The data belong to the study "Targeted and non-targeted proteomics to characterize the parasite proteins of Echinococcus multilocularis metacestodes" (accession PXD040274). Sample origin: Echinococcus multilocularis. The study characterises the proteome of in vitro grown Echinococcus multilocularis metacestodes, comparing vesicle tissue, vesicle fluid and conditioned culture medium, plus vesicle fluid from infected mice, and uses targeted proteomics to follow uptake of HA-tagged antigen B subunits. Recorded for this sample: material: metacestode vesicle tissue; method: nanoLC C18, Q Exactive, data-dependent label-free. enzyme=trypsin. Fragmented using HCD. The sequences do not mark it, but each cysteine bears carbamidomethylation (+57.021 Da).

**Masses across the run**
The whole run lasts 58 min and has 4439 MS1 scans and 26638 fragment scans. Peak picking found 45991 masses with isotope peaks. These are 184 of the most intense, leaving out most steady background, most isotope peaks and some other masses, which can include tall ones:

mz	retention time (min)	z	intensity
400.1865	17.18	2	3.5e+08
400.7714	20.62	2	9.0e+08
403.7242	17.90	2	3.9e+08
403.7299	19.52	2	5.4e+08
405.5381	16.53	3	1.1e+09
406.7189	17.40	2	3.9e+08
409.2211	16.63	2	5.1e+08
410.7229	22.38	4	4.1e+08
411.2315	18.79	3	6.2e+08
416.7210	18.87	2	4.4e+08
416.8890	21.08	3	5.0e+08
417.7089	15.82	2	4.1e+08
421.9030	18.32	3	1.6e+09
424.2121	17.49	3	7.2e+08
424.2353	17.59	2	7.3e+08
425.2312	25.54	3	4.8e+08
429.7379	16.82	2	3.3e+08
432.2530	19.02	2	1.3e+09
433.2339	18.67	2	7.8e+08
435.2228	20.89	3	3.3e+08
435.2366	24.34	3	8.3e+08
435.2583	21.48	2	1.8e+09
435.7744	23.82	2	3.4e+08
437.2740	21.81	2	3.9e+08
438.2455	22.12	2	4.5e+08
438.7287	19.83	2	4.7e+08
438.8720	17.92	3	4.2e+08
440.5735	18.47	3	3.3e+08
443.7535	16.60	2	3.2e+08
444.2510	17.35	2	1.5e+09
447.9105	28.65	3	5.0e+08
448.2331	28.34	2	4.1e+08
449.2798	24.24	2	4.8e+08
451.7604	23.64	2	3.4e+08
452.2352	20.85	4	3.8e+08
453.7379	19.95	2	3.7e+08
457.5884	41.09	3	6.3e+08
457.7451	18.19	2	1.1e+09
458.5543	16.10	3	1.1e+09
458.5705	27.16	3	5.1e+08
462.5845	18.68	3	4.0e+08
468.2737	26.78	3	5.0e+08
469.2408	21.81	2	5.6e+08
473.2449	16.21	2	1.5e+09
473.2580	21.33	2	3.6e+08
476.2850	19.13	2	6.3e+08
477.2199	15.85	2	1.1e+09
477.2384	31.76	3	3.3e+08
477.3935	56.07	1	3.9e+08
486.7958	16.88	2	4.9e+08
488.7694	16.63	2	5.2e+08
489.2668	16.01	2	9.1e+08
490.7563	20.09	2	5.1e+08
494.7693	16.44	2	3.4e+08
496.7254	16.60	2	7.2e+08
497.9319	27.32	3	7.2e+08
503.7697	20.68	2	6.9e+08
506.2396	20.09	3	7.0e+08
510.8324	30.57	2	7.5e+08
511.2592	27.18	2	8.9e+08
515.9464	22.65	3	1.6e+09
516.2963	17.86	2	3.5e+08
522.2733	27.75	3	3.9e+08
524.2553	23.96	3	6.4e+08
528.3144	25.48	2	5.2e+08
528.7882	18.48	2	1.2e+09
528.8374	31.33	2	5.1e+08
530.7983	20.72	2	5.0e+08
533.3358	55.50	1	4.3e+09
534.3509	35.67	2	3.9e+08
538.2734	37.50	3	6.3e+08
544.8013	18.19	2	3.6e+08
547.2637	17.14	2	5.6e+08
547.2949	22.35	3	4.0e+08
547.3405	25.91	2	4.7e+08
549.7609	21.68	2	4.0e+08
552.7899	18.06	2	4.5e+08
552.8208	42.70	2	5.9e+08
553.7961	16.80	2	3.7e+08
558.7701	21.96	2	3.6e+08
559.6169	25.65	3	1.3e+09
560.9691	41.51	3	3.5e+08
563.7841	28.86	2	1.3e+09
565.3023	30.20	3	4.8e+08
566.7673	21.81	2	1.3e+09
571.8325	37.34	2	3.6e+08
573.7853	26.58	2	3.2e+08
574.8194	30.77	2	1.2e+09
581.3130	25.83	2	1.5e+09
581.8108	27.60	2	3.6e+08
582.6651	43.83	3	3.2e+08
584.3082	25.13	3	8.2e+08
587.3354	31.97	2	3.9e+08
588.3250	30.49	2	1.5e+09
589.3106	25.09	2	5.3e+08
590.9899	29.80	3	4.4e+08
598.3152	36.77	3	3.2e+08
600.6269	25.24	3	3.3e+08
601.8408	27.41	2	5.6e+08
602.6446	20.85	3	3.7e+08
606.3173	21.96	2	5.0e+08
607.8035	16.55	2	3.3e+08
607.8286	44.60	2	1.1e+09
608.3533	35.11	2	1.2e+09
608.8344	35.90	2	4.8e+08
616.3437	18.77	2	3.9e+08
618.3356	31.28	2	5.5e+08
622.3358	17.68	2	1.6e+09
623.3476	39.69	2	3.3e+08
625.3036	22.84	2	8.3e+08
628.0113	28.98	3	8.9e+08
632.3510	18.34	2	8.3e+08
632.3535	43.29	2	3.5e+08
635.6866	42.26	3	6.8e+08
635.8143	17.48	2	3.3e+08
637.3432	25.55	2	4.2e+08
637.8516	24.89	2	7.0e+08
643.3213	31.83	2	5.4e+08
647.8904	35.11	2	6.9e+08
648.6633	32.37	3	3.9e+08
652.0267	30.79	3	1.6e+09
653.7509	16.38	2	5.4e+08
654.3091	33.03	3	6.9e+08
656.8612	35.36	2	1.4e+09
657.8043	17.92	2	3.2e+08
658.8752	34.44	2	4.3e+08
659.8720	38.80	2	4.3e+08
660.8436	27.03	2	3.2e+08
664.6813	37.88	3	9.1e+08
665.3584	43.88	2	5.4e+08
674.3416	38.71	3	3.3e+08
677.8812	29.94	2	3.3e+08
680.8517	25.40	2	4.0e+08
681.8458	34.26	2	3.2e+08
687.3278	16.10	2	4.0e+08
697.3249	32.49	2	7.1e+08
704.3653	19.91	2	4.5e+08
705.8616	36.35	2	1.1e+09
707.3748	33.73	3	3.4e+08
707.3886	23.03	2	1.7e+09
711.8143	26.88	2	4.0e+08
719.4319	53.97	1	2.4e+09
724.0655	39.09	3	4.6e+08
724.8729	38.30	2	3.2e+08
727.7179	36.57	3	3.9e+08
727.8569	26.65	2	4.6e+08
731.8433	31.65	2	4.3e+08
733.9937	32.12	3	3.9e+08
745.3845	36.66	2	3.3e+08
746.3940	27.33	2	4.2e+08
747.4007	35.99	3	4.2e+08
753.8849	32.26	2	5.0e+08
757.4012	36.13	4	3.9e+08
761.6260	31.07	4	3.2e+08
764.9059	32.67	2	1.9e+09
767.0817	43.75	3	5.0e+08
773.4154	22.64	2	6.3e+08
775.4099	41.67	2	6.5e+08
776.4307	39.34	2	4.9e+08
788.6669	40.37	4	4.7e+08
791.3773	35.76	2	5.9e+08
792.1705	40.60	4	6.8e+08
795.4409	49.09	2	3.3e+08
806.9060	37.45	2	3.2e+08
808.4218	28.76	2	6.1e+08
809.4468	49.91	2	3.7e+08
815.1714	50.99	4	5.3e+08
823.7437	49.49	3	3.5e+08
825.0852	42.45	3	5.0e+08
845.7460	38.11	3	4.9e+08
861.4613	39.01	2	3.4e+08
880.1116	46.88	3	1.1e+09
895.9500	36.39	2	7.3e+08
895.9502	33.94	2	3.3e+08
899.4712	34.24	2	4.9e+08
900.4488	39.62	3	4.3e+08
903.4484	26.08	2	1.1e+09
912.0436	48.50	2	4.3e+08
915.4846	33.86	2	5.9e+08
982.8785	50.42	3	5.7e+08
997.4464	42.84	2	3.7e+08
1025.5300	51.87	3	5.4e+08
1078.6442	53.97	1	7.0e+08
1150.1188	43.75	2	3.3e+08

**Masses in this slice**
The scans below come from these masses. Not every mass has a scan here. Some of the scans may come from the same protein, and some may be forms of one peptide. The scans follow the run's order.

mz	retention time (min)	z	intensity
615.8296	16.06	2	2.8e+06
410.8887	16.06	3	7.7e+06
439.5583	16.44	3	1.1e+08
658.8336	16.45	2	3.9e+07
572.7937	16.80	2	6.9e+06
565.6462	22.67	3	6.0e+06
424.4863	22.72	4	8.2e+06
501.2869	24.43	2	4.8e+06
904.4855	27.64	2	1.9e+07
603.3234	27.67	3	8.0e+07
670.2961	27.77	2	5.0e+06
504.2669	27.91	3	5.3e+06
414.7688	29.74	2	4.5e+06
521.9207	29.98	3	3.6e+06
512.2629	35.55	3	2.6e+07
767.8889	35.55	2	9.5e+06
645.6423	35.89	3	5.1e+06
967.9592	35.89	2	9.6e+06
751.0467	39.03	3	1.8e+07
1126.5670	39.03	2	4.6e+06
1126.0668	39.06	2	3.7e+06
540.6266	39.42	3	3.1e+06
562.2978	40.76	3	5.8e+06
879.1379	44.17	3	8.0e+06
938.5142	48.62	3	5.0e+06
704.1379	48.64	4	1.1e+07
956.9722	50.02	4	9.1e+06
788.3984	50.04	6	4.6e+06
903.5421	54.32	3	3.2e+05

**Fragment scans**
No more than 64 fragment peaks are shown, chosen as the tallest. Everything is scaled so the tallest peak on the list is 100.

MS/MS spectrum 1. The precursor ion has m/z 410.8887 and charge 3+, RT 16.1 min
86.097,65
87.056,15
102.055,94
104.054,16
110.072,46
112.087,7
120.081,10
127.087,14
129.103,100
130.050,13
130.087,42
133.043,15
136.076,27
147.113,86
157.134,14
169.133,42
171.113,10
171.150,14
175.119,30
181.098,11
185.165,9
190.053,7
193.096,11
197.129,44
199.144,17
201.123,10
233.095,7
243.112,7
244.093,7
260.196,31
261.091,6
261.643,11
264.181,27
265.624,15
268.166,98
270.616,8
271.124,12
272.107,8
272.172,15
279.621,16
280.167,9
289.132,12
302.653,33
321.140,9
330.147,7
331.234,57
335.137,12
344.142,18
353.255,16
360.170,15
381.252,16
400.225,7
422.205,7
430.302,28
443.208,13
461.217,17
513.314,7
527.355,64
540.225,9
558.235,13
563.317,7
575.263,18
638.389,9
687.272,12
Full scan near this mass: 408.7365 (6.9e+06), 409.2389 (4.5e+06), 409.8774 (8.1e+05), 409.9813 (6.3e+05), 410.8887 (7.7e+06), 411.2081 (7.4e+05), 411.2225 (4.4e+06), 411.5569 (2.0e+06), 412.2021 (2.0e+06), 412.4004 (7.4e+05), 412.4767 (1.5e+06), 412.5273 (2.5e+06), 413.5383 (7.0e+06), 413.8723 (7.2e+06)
Best candidate: CKATNEPVAIK
Estimated probability: 99%
From: non-specific serine/threonine protein kinase (EmuJ_001181300, A0A068XU77)
Annotated peaks:
ion	m/z
y1-H2O	129.103
int. PVA	268.166
Imm-E	102.055
y1	147.113
Imm-L/I	86.097
y5	527.355
y3	331.234
y1-NH3	130.087
y2	260.196
y4	430.302
y5 2+	264.181
b6-NH3 2+	344.142
b5	575.263
b4	461.217
b5-NH3 2+	279.621
int. PVAI	381.252
a1	133.043
b3	360.170
Imm-N	87.056
b5-NH3	558.235
b4-H2O	443.208
b2	289.132
b2-H2O	271.124
b6-NH3	687.272
y6-H2O	638.389
b2-NH3	272.107

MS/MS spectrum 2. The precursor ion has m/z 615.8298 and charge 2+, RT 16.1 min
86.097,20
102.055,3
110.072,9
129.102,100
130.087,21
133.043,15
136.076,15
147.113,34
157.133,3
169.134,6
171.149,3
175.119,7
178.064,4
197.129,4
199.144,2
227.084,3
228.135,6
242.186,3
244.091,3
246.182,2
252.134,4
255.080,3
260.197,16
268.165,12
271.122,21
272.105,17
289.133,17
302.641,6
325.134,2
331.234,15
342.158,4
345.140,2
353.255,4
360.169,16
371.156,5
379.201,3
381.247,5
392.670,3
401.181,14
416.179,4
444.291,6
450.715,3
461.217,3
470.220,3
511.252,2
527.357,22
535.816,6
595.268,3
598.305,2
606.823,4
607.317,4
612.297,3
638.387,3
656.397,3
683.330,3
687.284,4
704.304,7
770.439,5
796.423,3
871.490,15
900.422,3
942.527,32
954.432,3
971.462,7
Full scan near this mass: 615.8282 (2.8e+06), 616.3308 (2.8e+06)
Same neutral mass as scan 1, at another charge and at about the same time. The peaks in common include scan 1's b2, b3, b4, y1, y2, y3 and y5.
Best candidate: CKATNEPVAIK
Estimated probability: 99%
From: non-specific serine/threonine protein kinase (EmuJ_001181300, A0A068XU77)
Annotated peaks:
ion	m/z
y1-H2O	129.102
y1	147.113
y9	942.527
y5	527.357
y1-NH3	130.087
b2-H2O	271.122
Imm-L/I	86.097
b2-NH3	272.105
b2	289.133
y2	260.197
b3	360.169
a1	133.043
y3	331.234
y8	871.490
b7 2+	401.181
int. PVA	268.165
b6	704.304
b9	971.462
y10 2+	535.816
int. PV-CO	169.134
y7	770.439
int. PVAI	381.247
int. PV	197.129
precursor-NH3 2+	607.317
b3-H2O	342.158
int. ATNE	416.179
precursor-H2O 2+	606.823
y6-H2O	638.387
b8	900.422
Imm-E	102.055
y6	656.397
b8 2+	450.715
b7-NH3 2+	392.670
b4	461.217
b9-NH3	954.432
int. NE	244.091
y2-H2O	242.186
int. TNE	345.140

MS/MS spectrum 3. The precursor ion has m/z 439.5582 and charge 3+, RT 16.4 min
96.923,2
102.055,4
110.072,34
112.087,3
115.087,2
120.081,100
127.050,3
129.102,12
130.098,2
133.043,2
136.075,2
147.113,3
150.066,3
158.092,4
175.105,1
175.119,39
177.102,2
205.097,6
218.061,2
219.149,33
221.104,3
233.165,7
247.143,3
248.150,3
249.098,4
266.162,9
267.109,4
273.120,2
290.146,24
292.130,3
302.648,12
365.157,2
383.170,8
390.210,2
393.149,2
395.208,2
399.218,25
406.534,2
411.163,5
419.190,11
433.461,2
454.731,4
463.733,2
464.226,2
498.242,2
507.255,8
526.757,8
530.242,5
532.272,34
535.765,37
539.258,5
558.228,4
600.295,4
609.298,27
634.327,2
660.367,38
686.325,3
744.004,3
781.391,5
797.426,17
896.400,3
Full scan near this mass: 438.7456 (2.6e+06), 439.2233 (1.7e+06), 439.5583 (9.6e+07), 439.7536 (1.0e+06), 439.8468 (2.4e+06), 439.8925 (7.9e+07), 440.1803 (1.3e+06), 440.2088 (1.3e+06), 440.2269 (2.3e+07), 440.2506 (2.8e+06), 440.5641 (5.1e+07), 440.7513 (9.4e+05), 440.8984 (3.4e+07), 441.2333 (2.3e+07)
Best candidate: VFGSEHKLEDR
Estimated probability: 99%
From: Oxalate:formate antiporter (A0A068Y3N5)
Annotated peaks:
ion	m/z
Imm-F	120.081
y1	175.119
y5	660.367
y9 2+	535.765
Imm-H	110.072
y4	532.272
a2	219.149
y10 2+	609.298
y6 2+	399.218
y2	290.146
y6	797.426
y3	419.190
int. HK	266.162
y9-H2O 2+	526.757
y8 2+	507.255
int. FG	205.097
int. GSEH	411.163
y10-H2O 2+	600.295
y1-NH3	158.092
int. EH	267.109
y7-H2O 2+	454.731
int. EH-H2O	249.098
Imm-E	102.055
b2	247.143
int. FGS	292.130
Imm-R-NH3	112.087
y2-NH3	273.120
y10 3+	406.534
int. FG-CO	177.102
y7 2+	463.733
y6-H2O 2+	390.210

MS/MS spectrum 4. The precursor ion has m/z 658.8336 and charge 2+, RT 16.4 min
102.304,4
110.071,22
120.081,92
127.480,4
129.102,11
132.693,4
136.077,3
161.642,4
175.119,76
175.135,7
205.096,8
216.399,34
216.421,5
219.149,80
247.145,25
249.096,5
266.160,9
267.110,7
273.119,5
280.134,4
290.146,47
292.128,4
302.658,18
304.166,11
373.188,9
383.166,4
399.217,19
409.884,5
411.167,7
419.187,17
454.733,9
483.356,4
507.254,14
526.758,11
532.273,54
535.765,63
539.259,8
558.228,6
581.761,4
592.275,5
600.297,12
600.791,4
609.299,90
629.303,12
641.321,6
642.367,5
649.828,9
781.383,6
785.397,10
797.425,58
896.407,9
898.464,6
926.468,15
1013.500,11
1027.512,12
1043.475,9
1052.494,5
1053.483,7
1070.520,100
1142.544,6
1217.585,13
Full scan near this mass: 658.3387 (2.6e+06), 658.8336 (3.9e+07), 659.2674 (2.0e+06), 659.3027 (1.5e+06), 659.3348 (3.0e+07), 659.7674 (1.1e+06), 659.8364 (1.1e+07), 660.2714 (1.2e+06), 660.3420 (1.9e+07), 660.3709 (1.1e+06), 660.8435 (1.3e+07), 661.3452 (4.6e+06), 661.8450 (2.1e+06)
Same neutral mass as scan 3, in a different charge state and at about the same time. Shared peaks include that scan's y2, y3, y4, y6, y6 2+, y8 2+, y9 2+ and y10 2+.
Best candidate: VFGSEHKLEDR
Estimated probability: 99%
From: Oxalate:formate antiporter (A0A068Y3N5)
Annotated peaks:
ion	m/z
y9	1070.520
Imm-F	120.081
y10 2+	609.299
a2	219.149
y1	175.119
y9 2+	535.765
y6	797.425
y4	532.273
y2	290.146
b2	247.145
Imm-H	110.071
y6 2+	399.217
y3	419.187
y7	926.468
y8 2+	507.254
y10	1217.585
b9	1027.512
y10-H2O 2+	600.297
y8	1013.500
y9-H2O 2+	526.758
b3	304.166
b7	785.397
y7-H2O 2+	454.733
int. HK	266.160
b4-H2O	373.188
precursor-H2O 2+	649.828
int. FG	205.096
int. EH	267.110
b10	1142.544
y2-NH3	273.119
int. EH-H2O	249.096
y10-NH3 2+	600.791
int. FGS	292.128

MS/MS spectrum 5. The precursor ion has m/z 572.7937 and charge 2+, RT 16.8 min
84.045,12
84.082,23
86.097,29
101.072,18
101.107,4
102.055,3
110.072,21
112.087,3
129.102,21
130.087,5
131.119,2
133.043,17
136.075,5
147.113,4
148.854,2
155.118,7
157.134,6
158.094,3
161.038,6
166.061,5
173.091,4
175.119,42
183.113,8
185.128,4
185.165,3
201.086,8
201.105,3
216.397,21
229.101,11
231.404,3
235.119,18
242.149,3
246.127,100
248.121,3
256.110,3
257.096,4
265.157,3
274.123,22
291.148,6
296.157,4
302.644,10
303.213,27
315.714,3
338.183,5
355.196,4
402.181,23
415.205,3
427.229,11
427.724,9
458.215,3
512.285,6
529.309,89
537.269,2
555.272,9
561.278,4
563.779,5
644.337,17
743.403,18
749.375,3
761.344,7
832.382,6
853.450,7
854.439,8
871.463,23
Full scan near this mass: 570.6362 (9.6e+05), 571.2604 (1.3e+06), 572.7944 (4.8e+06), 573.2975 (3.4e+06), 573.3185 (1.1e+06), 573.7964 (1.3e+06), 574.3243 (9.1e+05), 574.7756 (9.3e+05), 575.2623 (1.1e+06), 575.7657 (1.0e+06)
Best candidate: CLQVDPEKR
Estimated probability: 99%
From: non-specific serine/threonine protein kinase (EmuJ_001181300, A0A068XU77)
Annotated peaks:
ion	m/z
a2	246.127
y4	529.309
y1	175.119
Imm-L/I	86.097
y2	303.213
y7	871.463
b3	402.181
Imm-K-NH3	84.082
b2	274.123
y6	743.403
Imm-Q	101.072
a1	133.043
y5	644.337
Imm-E-H2O	84.045
y7-H2O 2+	427.229
y7-NH3 2+	427.724
y7-NH3	854.439
y7-H2O	853.450
y4-NH3	512.285
int. PEK	355.196
Imm-K	101.107
int. LQ	242.149
Imm-R-NH3	112.087
y1-NH3	158.094
y4 2+	265.157
Imm-E	102.055
b2-H2O	256.110

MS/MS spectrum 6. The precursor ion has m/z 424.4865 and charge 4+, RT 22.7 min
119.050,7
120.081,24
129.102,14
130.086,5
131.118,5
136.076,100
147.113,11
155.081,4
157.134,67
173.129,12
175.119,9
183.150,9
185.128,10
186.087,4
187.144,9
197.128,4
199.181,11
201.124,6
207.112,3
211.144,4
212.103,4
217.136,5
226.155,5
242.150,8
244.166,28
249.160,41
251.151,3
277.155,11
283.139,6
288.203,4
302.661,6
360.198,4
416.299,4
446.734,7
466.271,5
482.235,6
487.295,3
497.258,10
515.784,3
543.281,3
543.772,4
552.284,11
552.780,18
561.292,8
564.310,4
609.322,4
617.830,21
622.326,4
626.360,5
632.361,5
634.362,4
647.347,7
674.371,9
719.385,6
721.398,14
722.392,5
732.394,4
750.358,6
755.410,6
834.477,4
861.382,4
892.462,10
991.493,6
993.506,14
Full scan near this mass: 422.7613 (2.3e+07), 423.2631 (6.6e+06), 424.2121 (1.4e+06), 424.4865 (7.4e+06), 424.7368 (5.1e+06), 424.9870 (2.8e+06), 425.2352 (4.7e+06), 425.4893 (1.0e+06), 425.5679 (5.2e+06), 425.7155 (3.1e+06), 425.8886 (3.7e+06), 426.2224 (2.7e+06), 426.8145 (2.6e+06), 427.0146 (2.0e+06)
Best candidate: AIYLIQTHERPEPK
Estimated probability: 99%
From: non-specific serine/threonine protein kinase (EmuJ_001181300, A0A068XU77)
Annotated peaks:
ion	m/z
Imm-Y	136.076
a2	157.134
int. IY-CO	249.160
y2	244.166
y10 2+	617.830
y9-NH3 2+	552.780
y8	993.506
y1-H2O	129.102
y9-H2O 2+	552.284
y1	147.113
int. IY	277.155
y8 2+	497.258
y7	892.462
b2	185.128
y11 2+	674.371
int. IQ	242.150
y9 2+	561.292
y7 2+	446.734
y6	755.410
y5	626.360
y1-NH3	130.086
y2-H2O	226.155
y10-NH3 2+	609.322

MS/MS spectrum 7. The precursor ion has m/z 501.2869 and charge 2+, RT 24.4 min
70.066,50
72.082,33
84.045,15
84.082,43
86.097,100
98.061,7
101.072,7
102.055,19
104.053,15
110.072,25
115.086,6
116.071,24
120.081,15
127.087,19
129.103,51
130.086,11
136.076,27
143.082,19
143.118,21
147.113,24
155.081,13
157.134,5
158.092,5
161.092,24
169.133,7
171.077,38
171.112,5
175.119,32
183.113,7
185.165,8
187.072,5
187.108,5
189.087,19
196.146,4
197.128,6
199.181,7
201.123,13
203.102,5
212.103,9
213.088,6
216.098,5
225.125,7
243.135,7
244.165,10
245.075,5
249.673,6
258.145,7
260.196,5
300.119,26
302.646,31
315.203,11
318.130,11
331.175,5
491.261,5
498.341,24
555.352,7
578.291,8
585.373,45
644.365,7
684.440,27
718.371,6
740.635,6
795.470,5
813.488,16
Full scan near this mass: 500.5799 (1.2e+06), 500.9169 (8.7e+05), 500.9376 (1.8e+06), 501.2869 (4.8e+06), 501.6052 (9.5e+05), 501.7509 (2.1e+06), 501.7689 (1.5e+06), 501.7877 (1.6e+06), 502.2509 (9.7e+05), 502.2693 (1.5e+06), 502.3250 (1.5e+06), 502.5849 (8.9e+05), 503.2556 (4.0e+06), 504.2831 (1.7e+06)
Best candidate: STEVSPLLR
Estimated probability: 99%
From: non-specific serine/threonine protein kinase (EmuJ_001181300, A0A068XU77)
Annotated peaks:
ion	m/z
Imm-L/I	86.097
Imm-P	70.066
y5	585.373
b2-H2O	171.077
Imm-V	72.082
y1	175.119
y6	684.440
b3-H2O	300.119
a2	161.092
y4	498.341
b2	189.087
Imm-E	102.055
y7	813.488
Imm-E-H2O	84.045
b3	318.130
y4 2+	249.673
y1-NH3	158.092
y7-H2O	795.470
int. VS	187.108

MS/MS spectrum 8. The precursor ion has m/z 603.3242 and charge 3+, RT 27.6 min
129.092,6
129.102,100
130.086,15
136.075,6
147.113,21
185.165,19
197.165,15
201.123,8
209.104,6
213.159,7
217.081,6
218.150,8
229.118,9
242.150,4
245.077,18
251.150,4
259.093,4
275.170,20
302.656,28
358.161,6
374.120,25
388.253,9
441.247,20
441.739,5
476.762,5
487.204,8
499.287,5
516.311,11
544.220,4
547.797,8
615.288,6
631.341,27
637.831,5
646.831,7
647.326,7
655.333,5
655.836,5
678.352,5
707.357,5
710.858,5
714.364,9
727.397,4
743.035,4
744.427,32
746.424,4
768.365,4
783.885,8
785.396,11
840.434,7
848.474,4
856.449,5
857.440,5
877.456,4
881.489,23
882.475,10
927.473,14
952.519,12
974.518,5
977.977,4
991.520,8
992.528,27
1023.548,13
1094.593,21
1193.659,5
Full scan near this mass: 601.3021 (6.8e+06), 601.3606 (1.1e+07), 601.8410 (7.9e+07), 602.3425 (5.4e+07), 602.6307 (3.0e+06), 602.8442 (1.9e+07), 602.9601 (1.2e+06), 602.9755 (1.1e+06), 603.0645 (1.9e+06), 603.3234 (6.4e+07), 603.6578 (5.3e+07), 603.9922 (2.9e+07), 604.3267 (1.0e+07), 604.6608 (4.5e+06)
Best candidate: KLDEEVAAAHLDQLGAK
Estimated probability: 99%
From: Adenosylhomocysteinase (EmuJ_000076900, A0A087VXV3)
Annotated peaks:
ion	m/z
y1-H2O	129.102
y7	744.427
y6	631.341
int. DEE	374.120
y8	881.489
y11	1094.593
y1	147.113
y8 2+	441.247
y3	275.170
int. DE	245.077
y1-NH3	130.086
b9	927.473
y10	1023.548
y9	952.519
y5	516.311
b7	785.396
int. LD	229.118
y4	388.253
b6	714.364
y15 2+	783.885
y11 2+	547.797
int. LDEE	487.204
y2-NH3	201.123
y2	218.150
y16 2+	840.434
b12 2+	646.831
b5	615.288
int. AH	209.104
int. LDE	358.161
int. DE-CO	217.081
y5-NH3	499.287
y9 2+	476.762
b13 2+	710.858
b12-H2O 2+	637.831
y12	1193.659
b8	856.449
int. EE	259.093
b7-NH3	768.365
int. QL	242.150
int. HL	251.150
y7-NH3	727.397

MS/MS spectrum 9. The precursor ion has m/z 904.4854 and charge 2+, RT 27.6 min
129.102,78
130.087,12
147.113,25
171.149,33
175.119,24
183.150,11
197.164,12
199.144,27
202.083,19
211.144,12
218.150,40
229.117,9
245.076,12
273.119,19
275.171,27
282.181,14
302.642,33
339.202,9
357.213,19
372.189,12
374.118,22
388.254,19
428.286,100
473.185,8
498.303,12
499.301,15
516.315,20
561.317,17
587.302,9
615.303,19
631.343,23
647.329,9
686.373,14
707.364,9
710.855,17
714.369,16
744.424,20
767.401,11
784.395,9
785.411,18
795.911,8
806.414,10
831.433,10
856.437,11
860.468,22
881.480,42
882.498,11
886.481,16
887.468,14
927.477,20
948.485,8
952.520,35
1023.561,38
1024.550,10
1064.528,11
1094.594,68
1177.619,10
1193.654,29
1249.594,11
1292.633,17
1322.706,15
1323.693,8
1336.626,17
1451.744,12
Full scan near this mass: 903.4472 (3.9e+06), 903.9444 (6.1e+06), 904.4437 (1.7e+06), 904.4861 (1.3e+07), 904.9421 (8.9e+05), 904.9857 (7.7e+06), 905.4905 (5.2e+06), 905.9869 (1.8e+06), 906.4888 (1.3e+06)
Same neutral mass as scan 8, at another charge and at about the same time. The peaks in common include that scan's y5, y6, y7, y8, y9, y10, y11 and y12.
Best candidate: KLDEEVAAAHLDQLGAK
Estimated probability: 99%
From: Adenosylhomocysteinase (EmuJ_000076900, A0A087VXV3)
Annotated peaks:
ion	m/z
y1-H2O	129.102
y11	1094.594
y8	881.480
y2	218.150
y10	1023.561
y9	952.520
y12	1193.654
y3	275.171
y1	147.113
y6	631.343
int. DEE	374.118
b9	927.477
y5	516.315
y7	744.424
b3	357.213
y4	388.254
b5	615.303
b7	785.411
b12	1292.633
b13 2+	710.855
b6	714.369
y13	1322.706
a6	686.373
y1-NH3	130.087
int. DE	245.076
y14	1451.744
b10	1064.528
b8	856.437
b14 2+	767.401
b11	1177.619
b16 2+	831.433
int. LD	229.117
a5	587.302
b3-H2O	339.202
int. DEEV	473.185
b15 2+	795.911

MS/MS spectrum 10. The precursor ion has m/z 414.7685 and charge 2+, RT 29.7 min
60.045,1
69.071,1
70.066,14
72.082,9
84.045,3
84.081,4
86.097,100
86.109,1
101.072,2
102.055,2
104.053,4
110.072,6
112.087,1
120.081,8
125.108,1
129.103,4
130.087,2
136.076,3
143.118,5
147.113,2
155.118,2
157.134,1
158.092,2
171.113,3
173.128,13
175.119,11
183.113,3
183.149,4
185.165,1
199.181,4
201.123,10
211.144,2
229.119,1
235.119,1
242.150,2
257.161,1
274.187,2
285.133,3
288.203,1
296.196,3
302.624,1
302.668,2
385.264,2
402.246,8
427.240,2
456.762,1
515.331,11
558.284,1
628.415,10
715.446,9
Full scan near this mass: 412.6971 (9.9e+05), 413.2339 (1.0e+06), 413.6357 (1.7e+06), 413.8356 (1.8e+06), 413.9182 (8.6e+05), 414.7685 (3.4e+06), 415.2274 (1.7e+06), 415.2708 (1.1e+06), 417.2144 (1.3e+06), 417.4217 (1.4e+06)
Best candidate: LSLLQVR
Estimated probability: 99%
From: Proteasome assembly chaperone 2 (EmuJ_000254200, A0A087W2A0)
Annotated peaks:
ion	m/z
Imm-L/I	86.097
a2	173.128
y1	175.119
y4	515.331
b2	201.123
y5	628.415
Imm-V	72.082
y6	715.446
y3	402.246
Imm-Q-NH3	84.045
b3-H2O	296.196
b2-H2O	183.113
y2	274.187
y1-NH3	158.092
int. LQ	242.150
Imm-Q	101.072
Imm-S	60.045
y2-NH3	257.161
Imm-R-NH3	112.087

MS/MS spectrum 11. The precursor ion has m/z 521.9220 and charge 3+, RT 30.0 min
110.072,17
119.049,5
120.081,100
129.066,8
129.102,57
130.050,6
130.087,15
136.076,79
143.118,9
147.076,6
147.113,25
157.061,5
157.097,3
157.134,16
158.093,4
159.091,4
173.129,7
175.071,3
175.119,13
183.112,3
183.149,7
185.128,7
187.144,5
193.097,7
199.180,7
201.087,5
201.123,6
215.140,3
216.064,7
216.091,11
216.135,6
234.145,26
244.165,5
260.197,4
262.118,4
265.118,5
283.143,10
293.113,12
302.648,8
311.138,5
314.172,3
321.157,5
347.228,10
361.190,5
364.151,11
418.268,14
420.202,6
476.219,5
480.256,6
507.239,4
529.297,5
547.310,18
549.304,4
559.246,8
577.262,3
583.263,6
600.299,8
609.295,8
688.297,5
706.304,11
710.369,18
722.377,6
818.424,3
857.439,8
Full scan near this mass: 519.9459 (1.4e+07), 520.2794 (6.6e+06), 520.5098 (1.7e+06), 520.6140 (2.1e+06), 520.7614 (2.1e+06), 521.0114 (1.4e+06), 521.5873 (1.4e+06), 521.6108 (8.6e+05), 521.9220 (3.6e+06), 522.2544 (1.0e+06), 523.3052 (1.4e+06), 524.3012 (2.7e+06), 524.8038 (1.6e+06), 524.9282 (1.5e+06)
Best candidate: KMTDTEFYEALSK via the M+1 peak
Estimated probability: 99%
From: non-specific serine/threonine protein kinase (EmuJ_001181300, A0A068XU77)
Annotated peaks:
ion	m/z
Imm-F	120.081
Imm-Y	136.076
y1-H2O	129.102
y2	234.145
y1	147.113
y6	710.369
y5	547.310
int. AL-CO	157.134
y1-NH3	130.087
y4	418.268
int. YE	293.113
int. YEA	364.151
b6	706.304
int. FY-CO	283.143
y3	347.228
b5-H2O	559.246
y7	857.439
int. AL	185.128
y4-NH3 2+	201.123
y2-H2O	216.135
b6-H2O	688.297
b4	476.219
int. FY	311.138
y5-H2O	529.297
b3	361.190
int. EA	201.087
int. YE-CO	265.118
b5	577.262
int. EAL	314.172

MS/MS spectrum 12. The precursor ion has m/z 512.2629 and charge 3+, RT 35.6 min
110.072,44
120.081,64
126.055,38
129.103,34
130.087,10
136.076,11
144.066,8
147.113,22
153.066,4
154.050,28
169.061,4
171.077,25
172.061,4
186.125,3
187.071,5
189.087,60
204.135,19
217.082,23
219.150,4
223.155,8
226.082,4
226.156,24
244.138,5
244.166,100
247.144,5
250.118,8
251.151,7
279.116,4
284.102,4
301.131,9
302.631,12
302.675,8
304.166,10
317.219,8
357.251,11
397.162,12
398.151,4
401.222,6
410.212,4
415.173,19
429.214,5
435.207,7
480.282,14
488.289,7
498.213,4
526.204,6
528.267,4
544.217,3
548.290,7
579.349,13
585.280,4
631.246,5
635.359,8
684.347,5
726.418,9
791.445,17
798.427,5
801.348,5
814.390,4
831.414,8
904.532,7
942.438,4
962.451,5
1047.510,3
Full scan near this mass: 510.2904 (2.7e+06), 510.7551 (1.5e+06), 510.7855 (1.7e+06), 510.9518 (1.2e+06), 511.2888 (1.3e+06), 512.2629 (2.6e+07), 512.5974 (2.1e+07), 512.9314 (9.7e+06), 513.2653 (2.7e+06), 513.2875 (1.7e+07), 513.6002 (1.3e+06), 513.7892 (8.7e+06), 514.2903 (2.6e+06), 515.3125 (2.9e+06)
Best candidate: SENYHIGVFMLPK
Estimated probability: 99%
From: Adenosylhomocysteinase (EmuJ_000076900, A0A087VXV3)
Annotated peaks:
ion	m/z
y2	244.166
Imm-F	120.081
a2	189.087
Imm-H	110.072
y1-H2O	129.103
y2-H2O	226.156
b2	217.082
y1	147.113
int. NYH	415.173
y7	791.445
Imm-Y	136.076
y3	357.251
int. GVF	304.166
y1-NH3	130.087
int. YH	301.131
int. HI-CO	223.155
y5	635.359
int. HI	251.151
y4	488.289
int. GVFM	435.207
y8	904.532
int. VF	247.144
b7	801.348
b5	631.246
int. FM	279.116
int. VF-CO	219.150
int. ENYH	544.217

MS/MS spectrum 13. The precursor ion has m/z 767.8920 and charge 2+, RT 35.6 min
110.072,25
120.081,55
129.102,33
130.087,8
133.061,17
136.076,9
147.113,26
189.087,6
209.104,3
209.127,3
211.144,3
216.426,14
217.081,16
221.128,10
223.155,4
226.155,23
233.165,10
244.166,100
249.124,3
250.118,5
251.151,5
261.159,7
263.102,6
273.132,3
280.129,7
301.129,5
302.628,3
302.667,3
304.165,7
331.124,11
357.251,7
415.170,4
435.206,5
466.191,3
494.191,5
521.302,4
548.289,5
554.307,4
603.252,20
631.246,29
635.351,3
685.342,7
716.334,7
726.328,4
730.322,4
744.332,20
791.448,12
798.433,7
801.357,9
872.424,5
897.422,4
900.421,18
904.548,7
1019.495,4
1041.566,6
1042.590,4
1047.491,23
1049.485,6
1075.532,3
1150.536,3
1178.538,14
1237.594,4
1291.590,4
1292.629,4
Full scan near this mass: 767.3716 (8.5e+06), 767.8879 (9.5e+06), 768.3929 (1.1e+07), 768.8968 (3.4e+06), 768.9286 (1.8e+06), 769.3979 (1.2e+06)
The same neutral mass as scan 12, at another charge and at about the same time. The peaks in common include that scan's b5, b7, y1, y2, y3, y5, y7 and y8.
Best candidate: SENYHIGVFMLPK
Estimated probability: 99%
From: Adenosylhomocysteinase (EmuJ_000076900, A0A087VXV3)
Annotated peaks:
ion	m/z
y2	244.166
Imm-F	120.081
y1-H2O	129.102
b5	631.246
y1	147.113
Imm-H	110.072
b9	1047.491
y2-H2O	226.155
a5	603.252
b6	744.332
b8	900.421
b2	217.081
b10	1178.538
y7	791.448
b3	331.124
b7	801.357
Imm-Y	136.076
y1-NH3	130.087
y8	904.548
y3	357.251
int. GVF	304.165
a6	716.334
a2	189.087
int. GVFM	435.206
int. YH	301.129
b4	494.191
int. HI	251.151
a8	872.424
b11	1291.590
int. HI-CO	223.155
y9 2+	521.302
int. NYH	415.170
b6-H2O	726.328
a9	1019.495
int. YH-CO	273.132
y5	635.351
a10	1150.536
int. LP	211.144
a4	466.191

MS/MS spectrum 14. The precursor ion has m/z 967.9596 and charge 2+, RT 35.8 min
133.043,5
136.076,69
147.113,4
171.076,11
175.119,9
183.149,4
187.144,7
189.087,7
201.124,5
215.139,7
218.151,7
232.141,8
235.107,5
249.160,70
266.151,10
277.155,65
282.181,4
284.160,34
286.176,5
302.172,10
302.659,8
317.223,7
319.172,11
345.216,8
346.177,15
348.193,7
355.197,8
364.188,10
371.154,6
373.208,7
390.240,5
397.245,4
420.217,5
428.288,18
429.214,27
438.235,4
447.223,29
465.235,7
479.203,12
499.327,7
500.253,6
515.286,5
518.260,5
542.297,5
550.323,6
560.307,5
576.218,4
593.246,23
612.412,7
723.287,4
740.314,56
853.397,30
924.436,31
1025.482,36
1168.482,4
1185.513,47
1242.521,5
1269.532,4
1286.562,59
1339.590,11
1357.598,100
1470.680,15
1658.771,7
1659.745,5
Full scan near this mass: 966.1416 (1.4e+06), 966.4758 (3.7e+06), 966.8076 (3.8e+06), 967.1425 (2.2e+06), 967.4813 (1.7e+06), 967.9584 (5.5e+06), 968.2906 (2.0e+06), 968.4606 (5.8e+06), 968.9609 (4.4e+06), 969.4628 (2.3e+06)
Best candidate: YLSTIATCTAIFNCSGR
Estimated probability: 99%
From: Oxalate:formate antiporter (A0A068Y3N5)
Annotated peaks:
ion	m/z
y12	1357.598
a2	249.160
Imm-Y	136.076
b2	277.155
y11	1286.562
y6	740.314
y10	1185.513
y9	1025.482
int. LST-H2O	284.160
y8	924.436
y7	853.397
b4-H2O	447.223
y5	593.246
y13	1470.680
b3-H2O	346.177
y4	479.203
y12-H2O	1339.590
int. ST-H2O	171.076
y3	319.172
b3	364.188
int. LST	302.172
y1	175.119
y2	232.141
b4	465.235
int. TI-CO	187.144
int. TI	215.139
int. STIA	373.208
y15	1658.771
int. ST	189.087
Imm-C(cam)	133.043
b5-H2O	560.307
int. LS	201.124
int. TIA	286.176
y10-NH3	1168.482
y6-NH3	723.287
y11-NH3	1269.532
y5-NH3	576.218

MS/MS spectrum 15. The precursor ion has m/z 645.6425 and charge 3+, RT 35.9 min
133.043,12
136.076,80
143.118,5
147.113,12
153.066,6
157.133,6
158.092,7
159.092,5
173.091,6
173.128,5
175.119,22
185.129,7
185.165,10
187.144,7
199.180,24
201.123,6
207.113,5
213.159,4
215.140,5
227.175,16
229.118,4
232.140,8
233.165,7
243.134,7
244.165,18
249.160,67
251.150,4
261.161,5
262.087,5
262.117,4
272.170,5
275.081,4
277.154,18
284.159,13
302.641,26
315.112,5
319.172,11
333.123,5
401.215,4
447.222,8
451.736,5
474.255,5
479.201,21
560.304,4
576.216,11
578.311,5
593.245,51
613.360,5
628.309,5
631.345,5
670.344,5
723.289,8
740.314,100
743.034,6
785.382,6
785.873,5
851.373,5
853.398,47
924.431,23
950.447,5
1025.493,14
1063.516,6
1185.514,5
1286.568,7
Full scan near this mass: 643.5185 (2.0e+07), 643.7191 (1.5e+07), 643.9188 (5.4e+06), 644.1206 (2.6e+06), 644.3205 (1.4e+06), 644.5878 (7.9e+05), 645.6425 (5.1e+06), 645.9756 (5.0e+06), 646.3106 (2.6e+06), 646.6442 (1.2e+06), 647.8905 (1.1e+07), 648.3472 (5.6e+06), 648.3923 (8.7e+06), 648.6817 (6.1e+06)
Same neutral mass as scan 14, at another charge and at about the same time. Shared peaks include that scan's y4, y5, y6, y7, y8, y9, y10 and y11.
Best candidate: YLSTIATCTAIFNCSGR
Estimated probability: 99%
From: Oxalate:formate antiporter (A0A068Y3N5)
Annotated peaks:
ion	m/z
y6	740.314
Imm-Y	136.076
a2	249.160
y5	593.245
y7	853.398
y8	924.431
y1	175.119
y4	479.201
b2	277.154
y9	1025.493
Imm-C(cam)	133.043
y3	319.172
y5-NH3	576.216
b4-H2O	447.222
y2	232.140
y6-NH3	723.289
int. IF-CO	233.165
y11	1286.568
y1-NH3	158.092
int. IA	185.129
int. TI-CO	187.144
int. AT	173.091
int. LS	201.123
int. IA-CO	157.133
int. TC	262.087
int. ATC-H2O	315.112
y10	1185.514
b6-H2O	631.345
b5	578.311
int. TI	215.140
int. ATC	333.123
int. LS-CO	173.128
int. IF	261.161
int. NC	275.081
int. FN	262.117
b5-H2O	560.304

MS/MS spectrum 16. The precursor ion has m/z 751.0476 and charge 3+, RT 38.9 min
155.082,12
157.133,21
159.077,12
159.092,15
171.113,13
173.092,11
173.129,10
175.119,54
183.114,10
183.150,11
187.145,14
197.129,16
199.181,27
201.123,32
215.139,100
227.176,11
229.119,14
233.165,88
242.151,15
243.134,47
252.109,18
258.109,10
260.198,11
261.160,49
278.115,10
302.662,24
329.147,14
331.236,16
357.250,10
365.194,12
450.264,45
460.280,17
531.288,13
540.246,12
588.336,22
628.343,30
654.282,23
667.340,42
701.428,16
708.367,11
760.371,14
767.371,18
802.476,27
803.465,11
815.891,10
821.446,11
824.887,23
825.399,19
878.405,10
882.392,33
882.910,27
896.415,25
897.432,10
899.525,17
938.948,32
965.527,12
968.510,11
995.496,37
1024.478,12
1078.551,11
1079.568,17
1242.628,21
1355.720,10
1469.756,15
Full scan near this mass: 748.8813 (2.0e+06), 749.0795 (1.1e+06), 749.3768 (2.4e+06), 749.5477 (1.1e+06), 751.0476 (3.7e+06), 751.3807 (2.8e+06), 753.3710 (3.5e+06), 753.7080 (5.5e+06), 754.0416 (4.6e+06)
Best candidate: IESSDIHNIYNYTIQEALK
Estimated probability: 99%
From: Oxalate:formate antiporter (A0A068Y3N5)
Annotated peaks:
ion	m/z
a2	215.139
b2	243.134
y7	802.476
b8	896.415
y5	588.336
y10	1242.628
y9	1079.568
y4	460.280
y3	331.236
y6	701.428
y12	1469.756
int. QEA	329.147
y9-H2O 2+	531.288
int. IHN	365.194
y8	965.527
y2	260.198
y11	1355.720
b8-H2O	878.405

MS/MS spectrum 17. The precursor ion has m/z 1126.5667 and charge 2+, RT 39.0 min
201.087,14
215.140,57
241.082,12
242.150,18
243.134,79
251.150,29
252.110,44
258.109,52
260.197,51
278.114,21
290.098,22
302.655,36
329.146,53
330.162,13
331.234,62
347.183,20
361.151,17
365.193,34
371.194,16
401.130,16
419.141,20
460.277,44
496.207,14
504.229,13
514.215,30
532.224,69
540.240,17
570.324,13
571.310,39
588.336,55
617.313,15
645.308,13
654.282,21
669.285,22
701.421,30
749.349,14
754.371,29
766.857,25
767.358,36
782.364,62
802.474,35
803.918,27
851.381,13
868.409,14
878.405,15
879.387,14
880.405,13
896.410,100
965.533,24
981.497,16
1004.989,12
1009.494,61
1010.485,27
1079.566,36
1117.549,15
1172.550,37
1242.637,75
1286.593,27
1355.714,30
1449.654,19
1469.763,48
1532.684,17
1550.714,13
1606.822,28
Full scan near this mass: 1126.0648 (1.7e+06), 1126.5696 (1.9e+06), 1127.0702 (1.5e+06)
Best candidate: IESSDIHNIYNYTIQEALK via the M+1 peak
Estimated probability: 99%
From: Oxalate:formate antiporter (A0A068Y3N5)
Annotated peaks:
ion	m/z
b8	896.410
b2	243.134
y10	1242.637
b5	532.224
y3	331.234
b7	782.364
b9	1009.494
a2	215.140
y5	588.336
int. QEA	329.146
int. QE	258.109
y2	260.197
y12	1469.763
y4	460.277
int. HN	252.110
y5-NH3	571.310
b10	1172.550
y9	1079.566
b13-H2O 2+ iso1	767.358
y7	802.474
int. IHN	365.193
y6	701.421
y11	1355.714
b5-H2O	514.215
int. IH	251.150
a7	754.371
y13	1606.822
b11	1286.593
y13 2+	803.918
b13-H2O 2+	766.857
y8	965.533
int. SSD	290.098
int. YN	278.114
int. ESSD	419.141
b12	1449.654
int. IQ	242.150
b13-H2O	1532.684
a9	981.497
int. IQE	371.194
a6	617.313
b8-H2O	878.405
precursor-NH3 2+	1117.549
b8-NH3	879.387
int. EA	201.087
y5-H2O	570.324
b6	645.308
b13	1550.714
b3	330.162
a5	504.229
y17 2+	1004.989

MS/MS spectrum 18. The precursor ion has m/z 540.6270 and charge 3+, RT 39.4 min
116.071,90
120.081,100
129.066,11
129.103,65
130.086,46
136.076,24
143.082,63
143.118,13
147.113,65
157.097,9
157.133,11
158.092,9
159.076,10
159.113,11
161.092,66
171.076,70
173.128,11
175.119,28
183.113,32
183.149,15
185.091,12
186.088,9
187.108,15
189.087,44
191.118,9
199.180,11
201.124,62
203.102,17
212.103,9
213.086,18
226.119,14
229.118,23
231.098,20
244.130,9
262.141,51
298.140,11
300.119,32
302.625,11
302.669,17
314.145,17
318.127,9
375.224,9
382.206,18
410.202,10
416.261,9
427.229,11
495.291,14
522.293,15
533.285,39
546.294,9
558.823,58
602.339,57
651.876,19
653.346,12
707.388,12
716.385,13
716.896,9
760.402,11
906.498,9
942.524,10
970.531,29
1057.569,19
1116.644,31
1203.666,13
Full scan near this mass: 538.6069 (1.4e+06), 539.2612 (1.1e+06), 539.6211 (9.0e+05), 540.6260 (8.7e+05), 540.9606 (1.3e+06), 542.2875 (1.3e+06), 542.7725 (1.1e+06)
Relative to scan 7, the neutral mass is about 618.30 Da heavier. Shared peaks include scan 7's b2 and b3. Shifted by that mass, divided by the ion's charge: that scan's y4 to 1116.644 (y9 here), y4 2+ to 558.823 (y9 2+ here), y5 to 1203.666 (y10 here).
Best candidate: STEVSPLLRDFLDK
Estimated probability: 99%
From: non-specific serine/threonine protein kinase (EmuJ_001181300, A0A068XU77)
Annotated peaks:
ion	m/z
Imm-F	120.081
b2-H2O	171.076
a2	161.092
y1-H2O	129.103
y1	147.113
int. EV-CO	201.124
y9 2+	558.823
y10 2+	602.339
y2	262.141
y1-NH3	130.086
b2	189.087
b3-H2O	300.119
y9	1116.644
int. EV	229.118
int. TE	231.098
y11 2+	651.876
int. TE-H2O	213.086
int. TE-CO	203.102
y4	522.293
int. VS	187.108
y10	1203.666
int. SP	185.091
y12-H2O 2+	707.388
int. VS-CO	159.113
b3	318.127
y7	906.498
int. SP-CO	157.097
y3	375.224
y2-H2O	244.130

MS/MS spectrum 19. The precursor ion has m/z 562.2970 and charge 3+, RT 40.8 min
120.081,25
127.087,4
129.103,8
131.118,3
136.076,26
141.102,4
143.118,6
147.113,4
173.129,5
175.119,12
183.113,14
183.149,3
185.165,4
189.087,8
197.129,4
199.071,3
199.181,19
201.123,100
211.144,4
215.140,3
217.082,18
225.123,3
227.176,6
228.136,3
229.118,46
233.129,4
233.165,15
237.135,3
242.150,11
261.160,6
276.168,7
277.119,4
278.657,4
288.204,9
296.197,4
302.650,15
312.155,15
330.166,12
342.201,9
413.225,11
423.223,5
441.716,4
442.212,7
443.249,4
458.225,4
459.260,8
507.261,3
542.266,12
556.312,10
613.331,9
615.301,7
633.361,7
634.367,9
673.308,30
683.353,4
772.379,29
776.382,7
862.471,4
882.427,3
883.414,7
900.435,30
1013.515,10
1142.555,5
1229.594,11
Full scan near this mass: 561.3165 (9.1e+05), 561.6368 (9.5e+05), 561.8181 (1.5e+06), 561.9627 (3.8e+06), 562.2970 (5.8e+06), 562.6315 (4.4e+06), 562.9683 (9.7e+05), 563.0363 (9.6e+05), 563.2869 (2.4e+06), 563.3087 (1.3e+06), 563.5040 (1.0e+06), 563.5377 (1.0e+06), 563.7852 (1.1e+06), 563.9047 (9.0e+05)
Best candidate: DLIISEIQVMEHTR via the M+1 peak
Estimated probability: 99%
From: non-specific serine/threonine protein kinase (EmuJ_001181300, A0A068XU77)
Annotated peaks:
ion	m/z
a2	201.123
b2	229.118
y5	673.308
y7	900.435
y6	772.379
int. LI-CO	199.181
int. SE	217.082
int. ISE-H2O	312.155
int. ISE	330.166
y4	542.266
y1	175.119
y3	413.225
y10	1229.594
int. IQ	242.150
y8	1013.515
b3	342.201
int. SE-CO	189.087
y7-NH3	883.414
y2	276.168
y7-NH3 2+	442.212
y10 2+	615.301
int. LI	227.176
y9	1142.555
int. IISE	443.249
int. SEIQ	458.225
y7-H2O 2+	441.716
y8 2+	507.261
int. QV	228.136
int. SE-H2O	199.071
y7-H2O	882.427

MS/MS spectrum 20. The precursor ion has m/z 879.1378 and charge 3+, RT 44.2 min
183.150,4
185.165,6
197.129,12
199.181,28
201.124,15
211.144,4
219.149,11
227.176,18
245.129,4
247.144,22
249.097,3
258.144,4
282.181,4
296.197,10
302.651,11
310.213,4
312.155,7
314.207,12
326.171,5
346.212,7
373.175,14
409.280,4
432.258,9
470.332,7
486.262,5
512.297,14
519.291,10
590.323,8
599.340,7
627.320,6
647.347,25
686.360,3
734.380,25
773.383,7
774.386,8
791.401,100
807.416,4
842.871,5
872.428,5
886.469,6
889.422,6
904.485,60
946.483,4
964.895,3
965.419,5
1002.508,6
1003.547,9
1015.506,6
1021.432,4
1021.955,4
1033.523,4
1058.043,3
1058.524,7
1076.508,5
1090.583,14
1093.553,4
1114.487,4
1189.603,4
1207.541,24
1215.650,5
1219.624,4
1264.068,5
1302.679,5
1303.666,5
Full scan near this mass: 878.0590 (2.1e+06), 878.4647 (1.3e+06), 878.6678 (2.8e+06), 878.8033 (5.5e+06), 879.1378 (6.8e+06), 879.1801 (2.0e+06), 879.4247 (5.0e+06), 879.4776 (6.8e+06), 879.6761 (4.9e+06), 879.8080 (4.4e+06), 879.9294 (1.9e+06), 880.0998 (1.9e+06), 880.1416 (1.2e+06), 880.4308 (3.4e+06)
Best candidate: IISLGDPLDKYSLESVLGSGASGTVR via the M+1 peak
Estimated probability: 99%
From: non-specific serine/threonine protein kinase (EmuJ_001181300, A0A068XU77)
Annotated peaks:
ion	m/z
y9	791.401
y10	904.485
a2	199.181
y8	734.380
y7	647.347
b2	227.176
int. IS	201.124
y12	1090.583
int. SLGD	373.175
b3	314.207
b3-H2O	296.197
y5	519.291
y4	432.258
y11	1003.547
y9-H2O iso1	774.386
y6	590.323
b6	599.340
y9-H2O	773.383
y10-H2O	886.469
int. DPL	326.171
b12	1302.679
b11	1215.650
int. PL-CO	183.150
b15-H2O 2+	807.416
b4-H2O	409.280
b22-NH3 2+	1093.553
y13	1219.624
int. PL	211.144
int. SLG	258.144

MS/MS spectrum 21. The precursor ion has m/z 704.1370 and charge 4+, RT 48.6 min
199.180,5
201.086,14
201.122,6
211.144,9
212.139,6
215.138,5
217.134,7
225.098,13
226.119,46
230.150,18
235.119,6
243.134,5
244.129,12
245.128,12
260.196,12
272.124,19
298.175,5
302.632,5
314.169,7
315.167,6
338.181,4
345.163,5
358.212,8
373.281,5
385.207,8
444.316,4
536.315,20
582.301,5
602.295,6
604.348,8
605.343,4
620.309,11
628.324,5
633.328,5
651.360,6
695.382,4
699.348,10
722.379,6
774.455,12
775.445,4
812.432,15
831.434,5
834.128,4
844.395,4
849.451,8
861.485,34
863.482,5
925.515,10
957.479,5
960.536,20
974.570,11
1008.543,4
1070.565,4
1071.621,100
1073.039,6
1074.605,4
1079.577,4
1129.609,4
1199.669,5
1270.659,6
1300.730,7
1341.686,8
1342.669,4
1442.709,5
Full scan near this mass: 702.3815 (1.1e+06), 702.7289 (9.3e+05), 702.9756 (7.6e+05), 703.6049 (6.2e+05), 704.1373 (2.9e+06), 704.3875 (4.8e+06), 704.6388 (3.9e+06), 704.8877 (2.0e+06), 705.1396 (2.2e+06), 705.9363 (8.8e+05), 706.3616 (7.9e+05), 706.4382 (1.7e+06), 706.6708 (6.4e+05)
Best candidate: ATAAELLSHPFLFDTKPLSGLCALIK
Estimated probability: 90%
From: non-specific serine/threonine protein kinase (EmuJ_001181300, A0A068XU77)
Annotated peaks:
ion	m/z
y10	1071.621
b3-H2O	226.119
y8	861.485
y17 2+	960.536
y10 2+	536.315
int. AAE	272.124
int. TK	230.150
int. AE	201.086
int. SH	225.098
int. PF	245.128
y2	260.196
y7	774.455
b3	244.129
y9	974.570
int. PFLFD	620.309
int. PL	211.144
int. AAEL	385.207
int. PFL	358.212
y5	604.348
int. PF-CO	217.134
int. AEL	314.169
int. HP	235.119
b4	315.167
int. TK-H2O	212.139
int. LS	201.122
int. EL	243.134
int. PLS	298.175
int. EL-CO	215.138
y3	373.281
int. LSH	338.181
y4	444.316

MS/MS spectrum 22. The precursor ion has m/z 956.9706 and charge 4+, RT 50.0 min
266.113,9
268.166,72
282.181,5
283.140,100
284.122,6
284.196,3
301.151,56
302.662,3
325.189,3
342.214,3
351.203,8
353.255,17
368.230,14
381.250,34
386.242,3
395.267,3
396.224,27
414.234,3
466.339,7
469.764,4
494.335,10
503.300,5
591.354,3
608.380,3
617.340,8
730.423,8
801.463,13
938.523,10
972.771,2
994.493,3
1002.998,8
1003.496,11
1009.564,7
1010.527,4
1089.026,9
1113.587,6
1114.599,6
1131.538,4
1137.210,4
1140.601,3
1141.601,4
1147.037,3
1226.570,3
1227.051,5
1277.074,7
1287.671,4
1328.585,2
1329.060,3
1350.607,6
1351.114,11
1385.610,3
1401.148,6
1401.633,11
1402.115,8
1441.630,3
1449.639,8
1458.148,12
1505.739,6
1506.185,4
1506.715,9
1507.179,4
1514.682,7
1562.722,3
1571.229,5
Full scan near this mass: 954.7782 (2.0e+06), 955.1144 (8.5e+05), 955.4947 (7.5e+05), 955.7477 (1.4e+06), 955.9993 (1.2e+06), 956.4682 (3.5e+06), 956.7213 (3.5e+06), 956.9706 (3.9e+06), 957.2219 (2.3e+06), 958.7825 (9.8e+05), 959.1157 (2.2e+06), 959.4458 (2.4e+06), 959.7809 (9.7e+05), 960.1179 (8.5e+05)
Best candidate: AQTIPAVLLNTFTCDGDNRNDAFFMAHALNGWLK via the M+3 peak
Estimated probability: 99%
From: Proteasome assembly chaperone 2 (EmuJ_000254200, A0A087W2A0)
Annotated peaks:
ion	m/z
b3-H2O	283.140
int. PAV	268.166
b3	301.151
int. IPAV	381.250
b4-H2O	396.224
y7	801.463
y25 2+	1458.148
y17 2+ iso1	1003.496
y23 2+ iso1	1351.114
int. PAVLL	494.335
y8	938.523
y19 2+	1089.026
y25-NH3 2+	1449.639
y5	617.340
y17 2+	1002.998
y6	730.423
y22 2+	1277.074
y9	1009.564
y26 2+	1514.682
y23 2+	1350.607
y24 2+	1401.148
b3-NH3	284.122
y4	503.300
int. IPA	282.181
y27 2+	1571.229
y11	1287.671
y10 iso1	1141.601
y26-NH3 2+	1506.185
y8 2+	469.764
y10	1140.601
y27-NH3 2+	1562.722
int. AVL	284.196
b4	414.234
int. PAVLLN	608.380
a4	386.242
y17-NH3 2+	994.493

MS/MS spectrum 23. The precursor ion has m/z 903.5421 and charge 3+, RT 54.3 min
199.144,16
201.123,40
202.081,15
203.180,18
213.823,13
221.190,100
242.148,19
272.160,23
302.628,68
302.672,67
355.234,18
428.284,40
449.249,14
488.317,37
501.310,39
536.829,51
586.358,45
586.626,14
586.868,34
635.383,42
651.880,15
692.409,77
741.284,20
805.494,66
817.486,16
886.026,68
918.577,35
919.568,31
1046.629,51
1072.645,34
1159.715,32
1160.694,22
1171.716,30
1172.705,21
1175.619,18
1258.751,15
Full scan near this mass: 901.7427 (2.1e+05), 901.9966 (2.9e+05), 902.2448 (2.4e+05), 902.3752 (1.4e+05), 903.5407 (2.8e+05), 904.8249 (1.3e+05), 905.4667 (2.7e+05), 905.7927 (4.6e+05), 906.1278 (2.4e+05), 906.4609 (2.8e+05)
Best candidate: VTRSFLILAAVMFVLQIIGFSLLR via the M+1 peak
Estimated probability: 99%
From: Oxalate:formate antiporter (A0A068Y3N5)
Annotated peaks:
ion	m/z
y6	692.409
y7	805.494
y9	1046.629
b10 2+	536.829
b11 2+	586.358
y5	635.383
b2	201.123
b9 2+	501.310
y4	488.317
y8	918.577
b10	1072.645
y10	1159.715
b11	1171.716
int. LQ	242.148
int. LQI	355.234
b7	817.486
b12 2+	651.880
b23-NH3 2+	1258.751

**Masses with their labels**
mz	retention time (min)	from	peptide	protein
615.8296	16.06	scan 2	CKATNEPVAIK	non-specific serine/threonine protein kinase (A0A068XU77)
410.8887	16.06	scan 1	CKATNEPVAIK	non-specific serine/threonine protein kinase (A0A068XU77)
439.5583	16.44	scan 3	VFGSEHKLEDR	Oxalate:formate antiporter (A0A068Y3N5)
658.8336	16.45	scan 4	VFGSEHKLEDR	Oxalate:formate antiporter (A0A068Y3N5)
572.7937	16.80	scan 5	CLQVDPEKR	non-specific serine/threonine protein kinase (A0A068XU77)
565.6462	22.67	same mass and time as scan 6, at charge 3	AIYLIQTHERPEPK	non-specific serine/threonine protein kinase (A0A068XU77)
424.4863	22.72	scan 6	AIYLIQTHERPEPK	non-specific serine/threonine protein kinase (A0A068XU77)
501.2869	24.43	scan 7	STEVSPLLR	non-specific serine/threonine protein kinase (A0A068XU77)
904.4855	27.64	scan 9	KLDEEVAAAHLDQLGAK	Adenosylhomocysteinase (A0A087VXV3)
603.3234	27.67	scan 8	KLDEEVAAAHLDQLGAK	Adenosylhomocysteinase (A0A087VXV3)
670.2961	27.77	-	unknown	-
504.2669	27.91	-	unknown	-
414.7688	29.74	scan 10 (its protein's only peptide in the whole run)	LSLLQVR	Proteasome assembly chaperone 2 (A0A087W2A0) (rests on one peptide)
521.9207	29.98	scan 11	KMTDTEFYEALSK via the M+1 peak	non-specific serine/threonine protein kinase (A0A068XU77)
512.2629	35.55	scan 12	SENYHIGVFMLPK	Adenosylhomocysteinase (A0A087VXV3)
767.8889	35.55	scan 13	SENYHIGVFMLPK	Adenosylhomocysteinase (A0A087VXV3)
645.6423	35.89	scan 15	YLSTIATCTAIFNCSGR	Oxalate:formate antiporter (A0A068Y3N5)
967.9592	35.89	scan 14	YLSTIATCTAIFNCSGR	Oxalate:formate antiporter (A0A068Y3N5)
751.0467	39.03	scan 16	IESSDIHNIYNYTIQEALK	Oxalate:formate antiporter (A0A068Y3N5)
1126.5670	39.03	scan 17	IESSDIHNIYNYTIQEALK via the M+1 peak	Oxalate:formate antiporter (A0A068Y3N5)
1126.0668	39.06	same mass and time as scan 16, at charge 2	IESSDIHNIYNYTIQEALK	Oxalate:formate antiporter (A0A068Y3N5)
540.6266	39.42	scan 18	STEVSPLLRDFLDK	non-specific serine/threonine protein kinase (A0A068XU77)
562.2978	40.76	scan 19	DLIISEIQVMEHTR via the M+1 peak	non-specific serine/threonine protein kinase (A0A068XU77)
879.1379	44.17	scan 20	IISLGDPLDKYSLESVLGSGASGTVR via the M+1 peak	non-specific serine/threonine protein kinase (A0A068XU77)
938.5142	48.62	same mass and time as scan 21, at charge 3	ATAAELLSHPFLFDTKPLSGLCALIK	non-specific serine/threonine protein kinase (A0A068XU77)
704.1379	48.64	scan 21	ATAAELLSHPFLFDTKPLSGLCALIK	non-specific serine/threonine protein kinase (A0A068XU77)
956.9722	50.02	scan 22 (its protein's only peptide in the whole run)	AQTIPAVLLNTFTCDGDNRNDAFFMAHALNGWLK via the M+3 peak	Proteasome assembly chaperone 2 (A0A087W2A0) (rests on one peptide)
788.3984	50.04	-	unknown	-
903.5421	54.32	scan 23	VTRSFLILAAVMFVLQIIGFSLLR via the M+1 peak	Oxalate:formate antiporter (A0A068Y3N5)

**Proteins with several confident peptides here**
- Scans 1, 2, 5, 6, 7, 11, 18, 19, 20 and 21: 9 peptides of non-specific serine/threonine protein kinase (EmuJ_001181300, A0A068XU77). These scans cover residues 179-217, 221-231, 242-255 and 407-469 of its 479 residues.
- Scans 3, 4, 14, 15, 16, 17 and 23: 4 peptides of Oxalate:formate antiporter (A0A068Y3N5). These scans cover residues 173-196, 237-255 and 282-309 of its 485 residues.
- Scans 8, 9, 12 and 13: 2 peptides of Adenosylhomocysteinase (EmuJ_000076900, A0A087VXV3). These scans cover residues 374-403 of its 438 residues.
- Scans 10 and 22: 2 peptides of Proteasome assembly chaperone 2 (EmuJ_000254200, A0A087W2A0). These scans cover residues 88-94 and 203-236 of its 265 residues.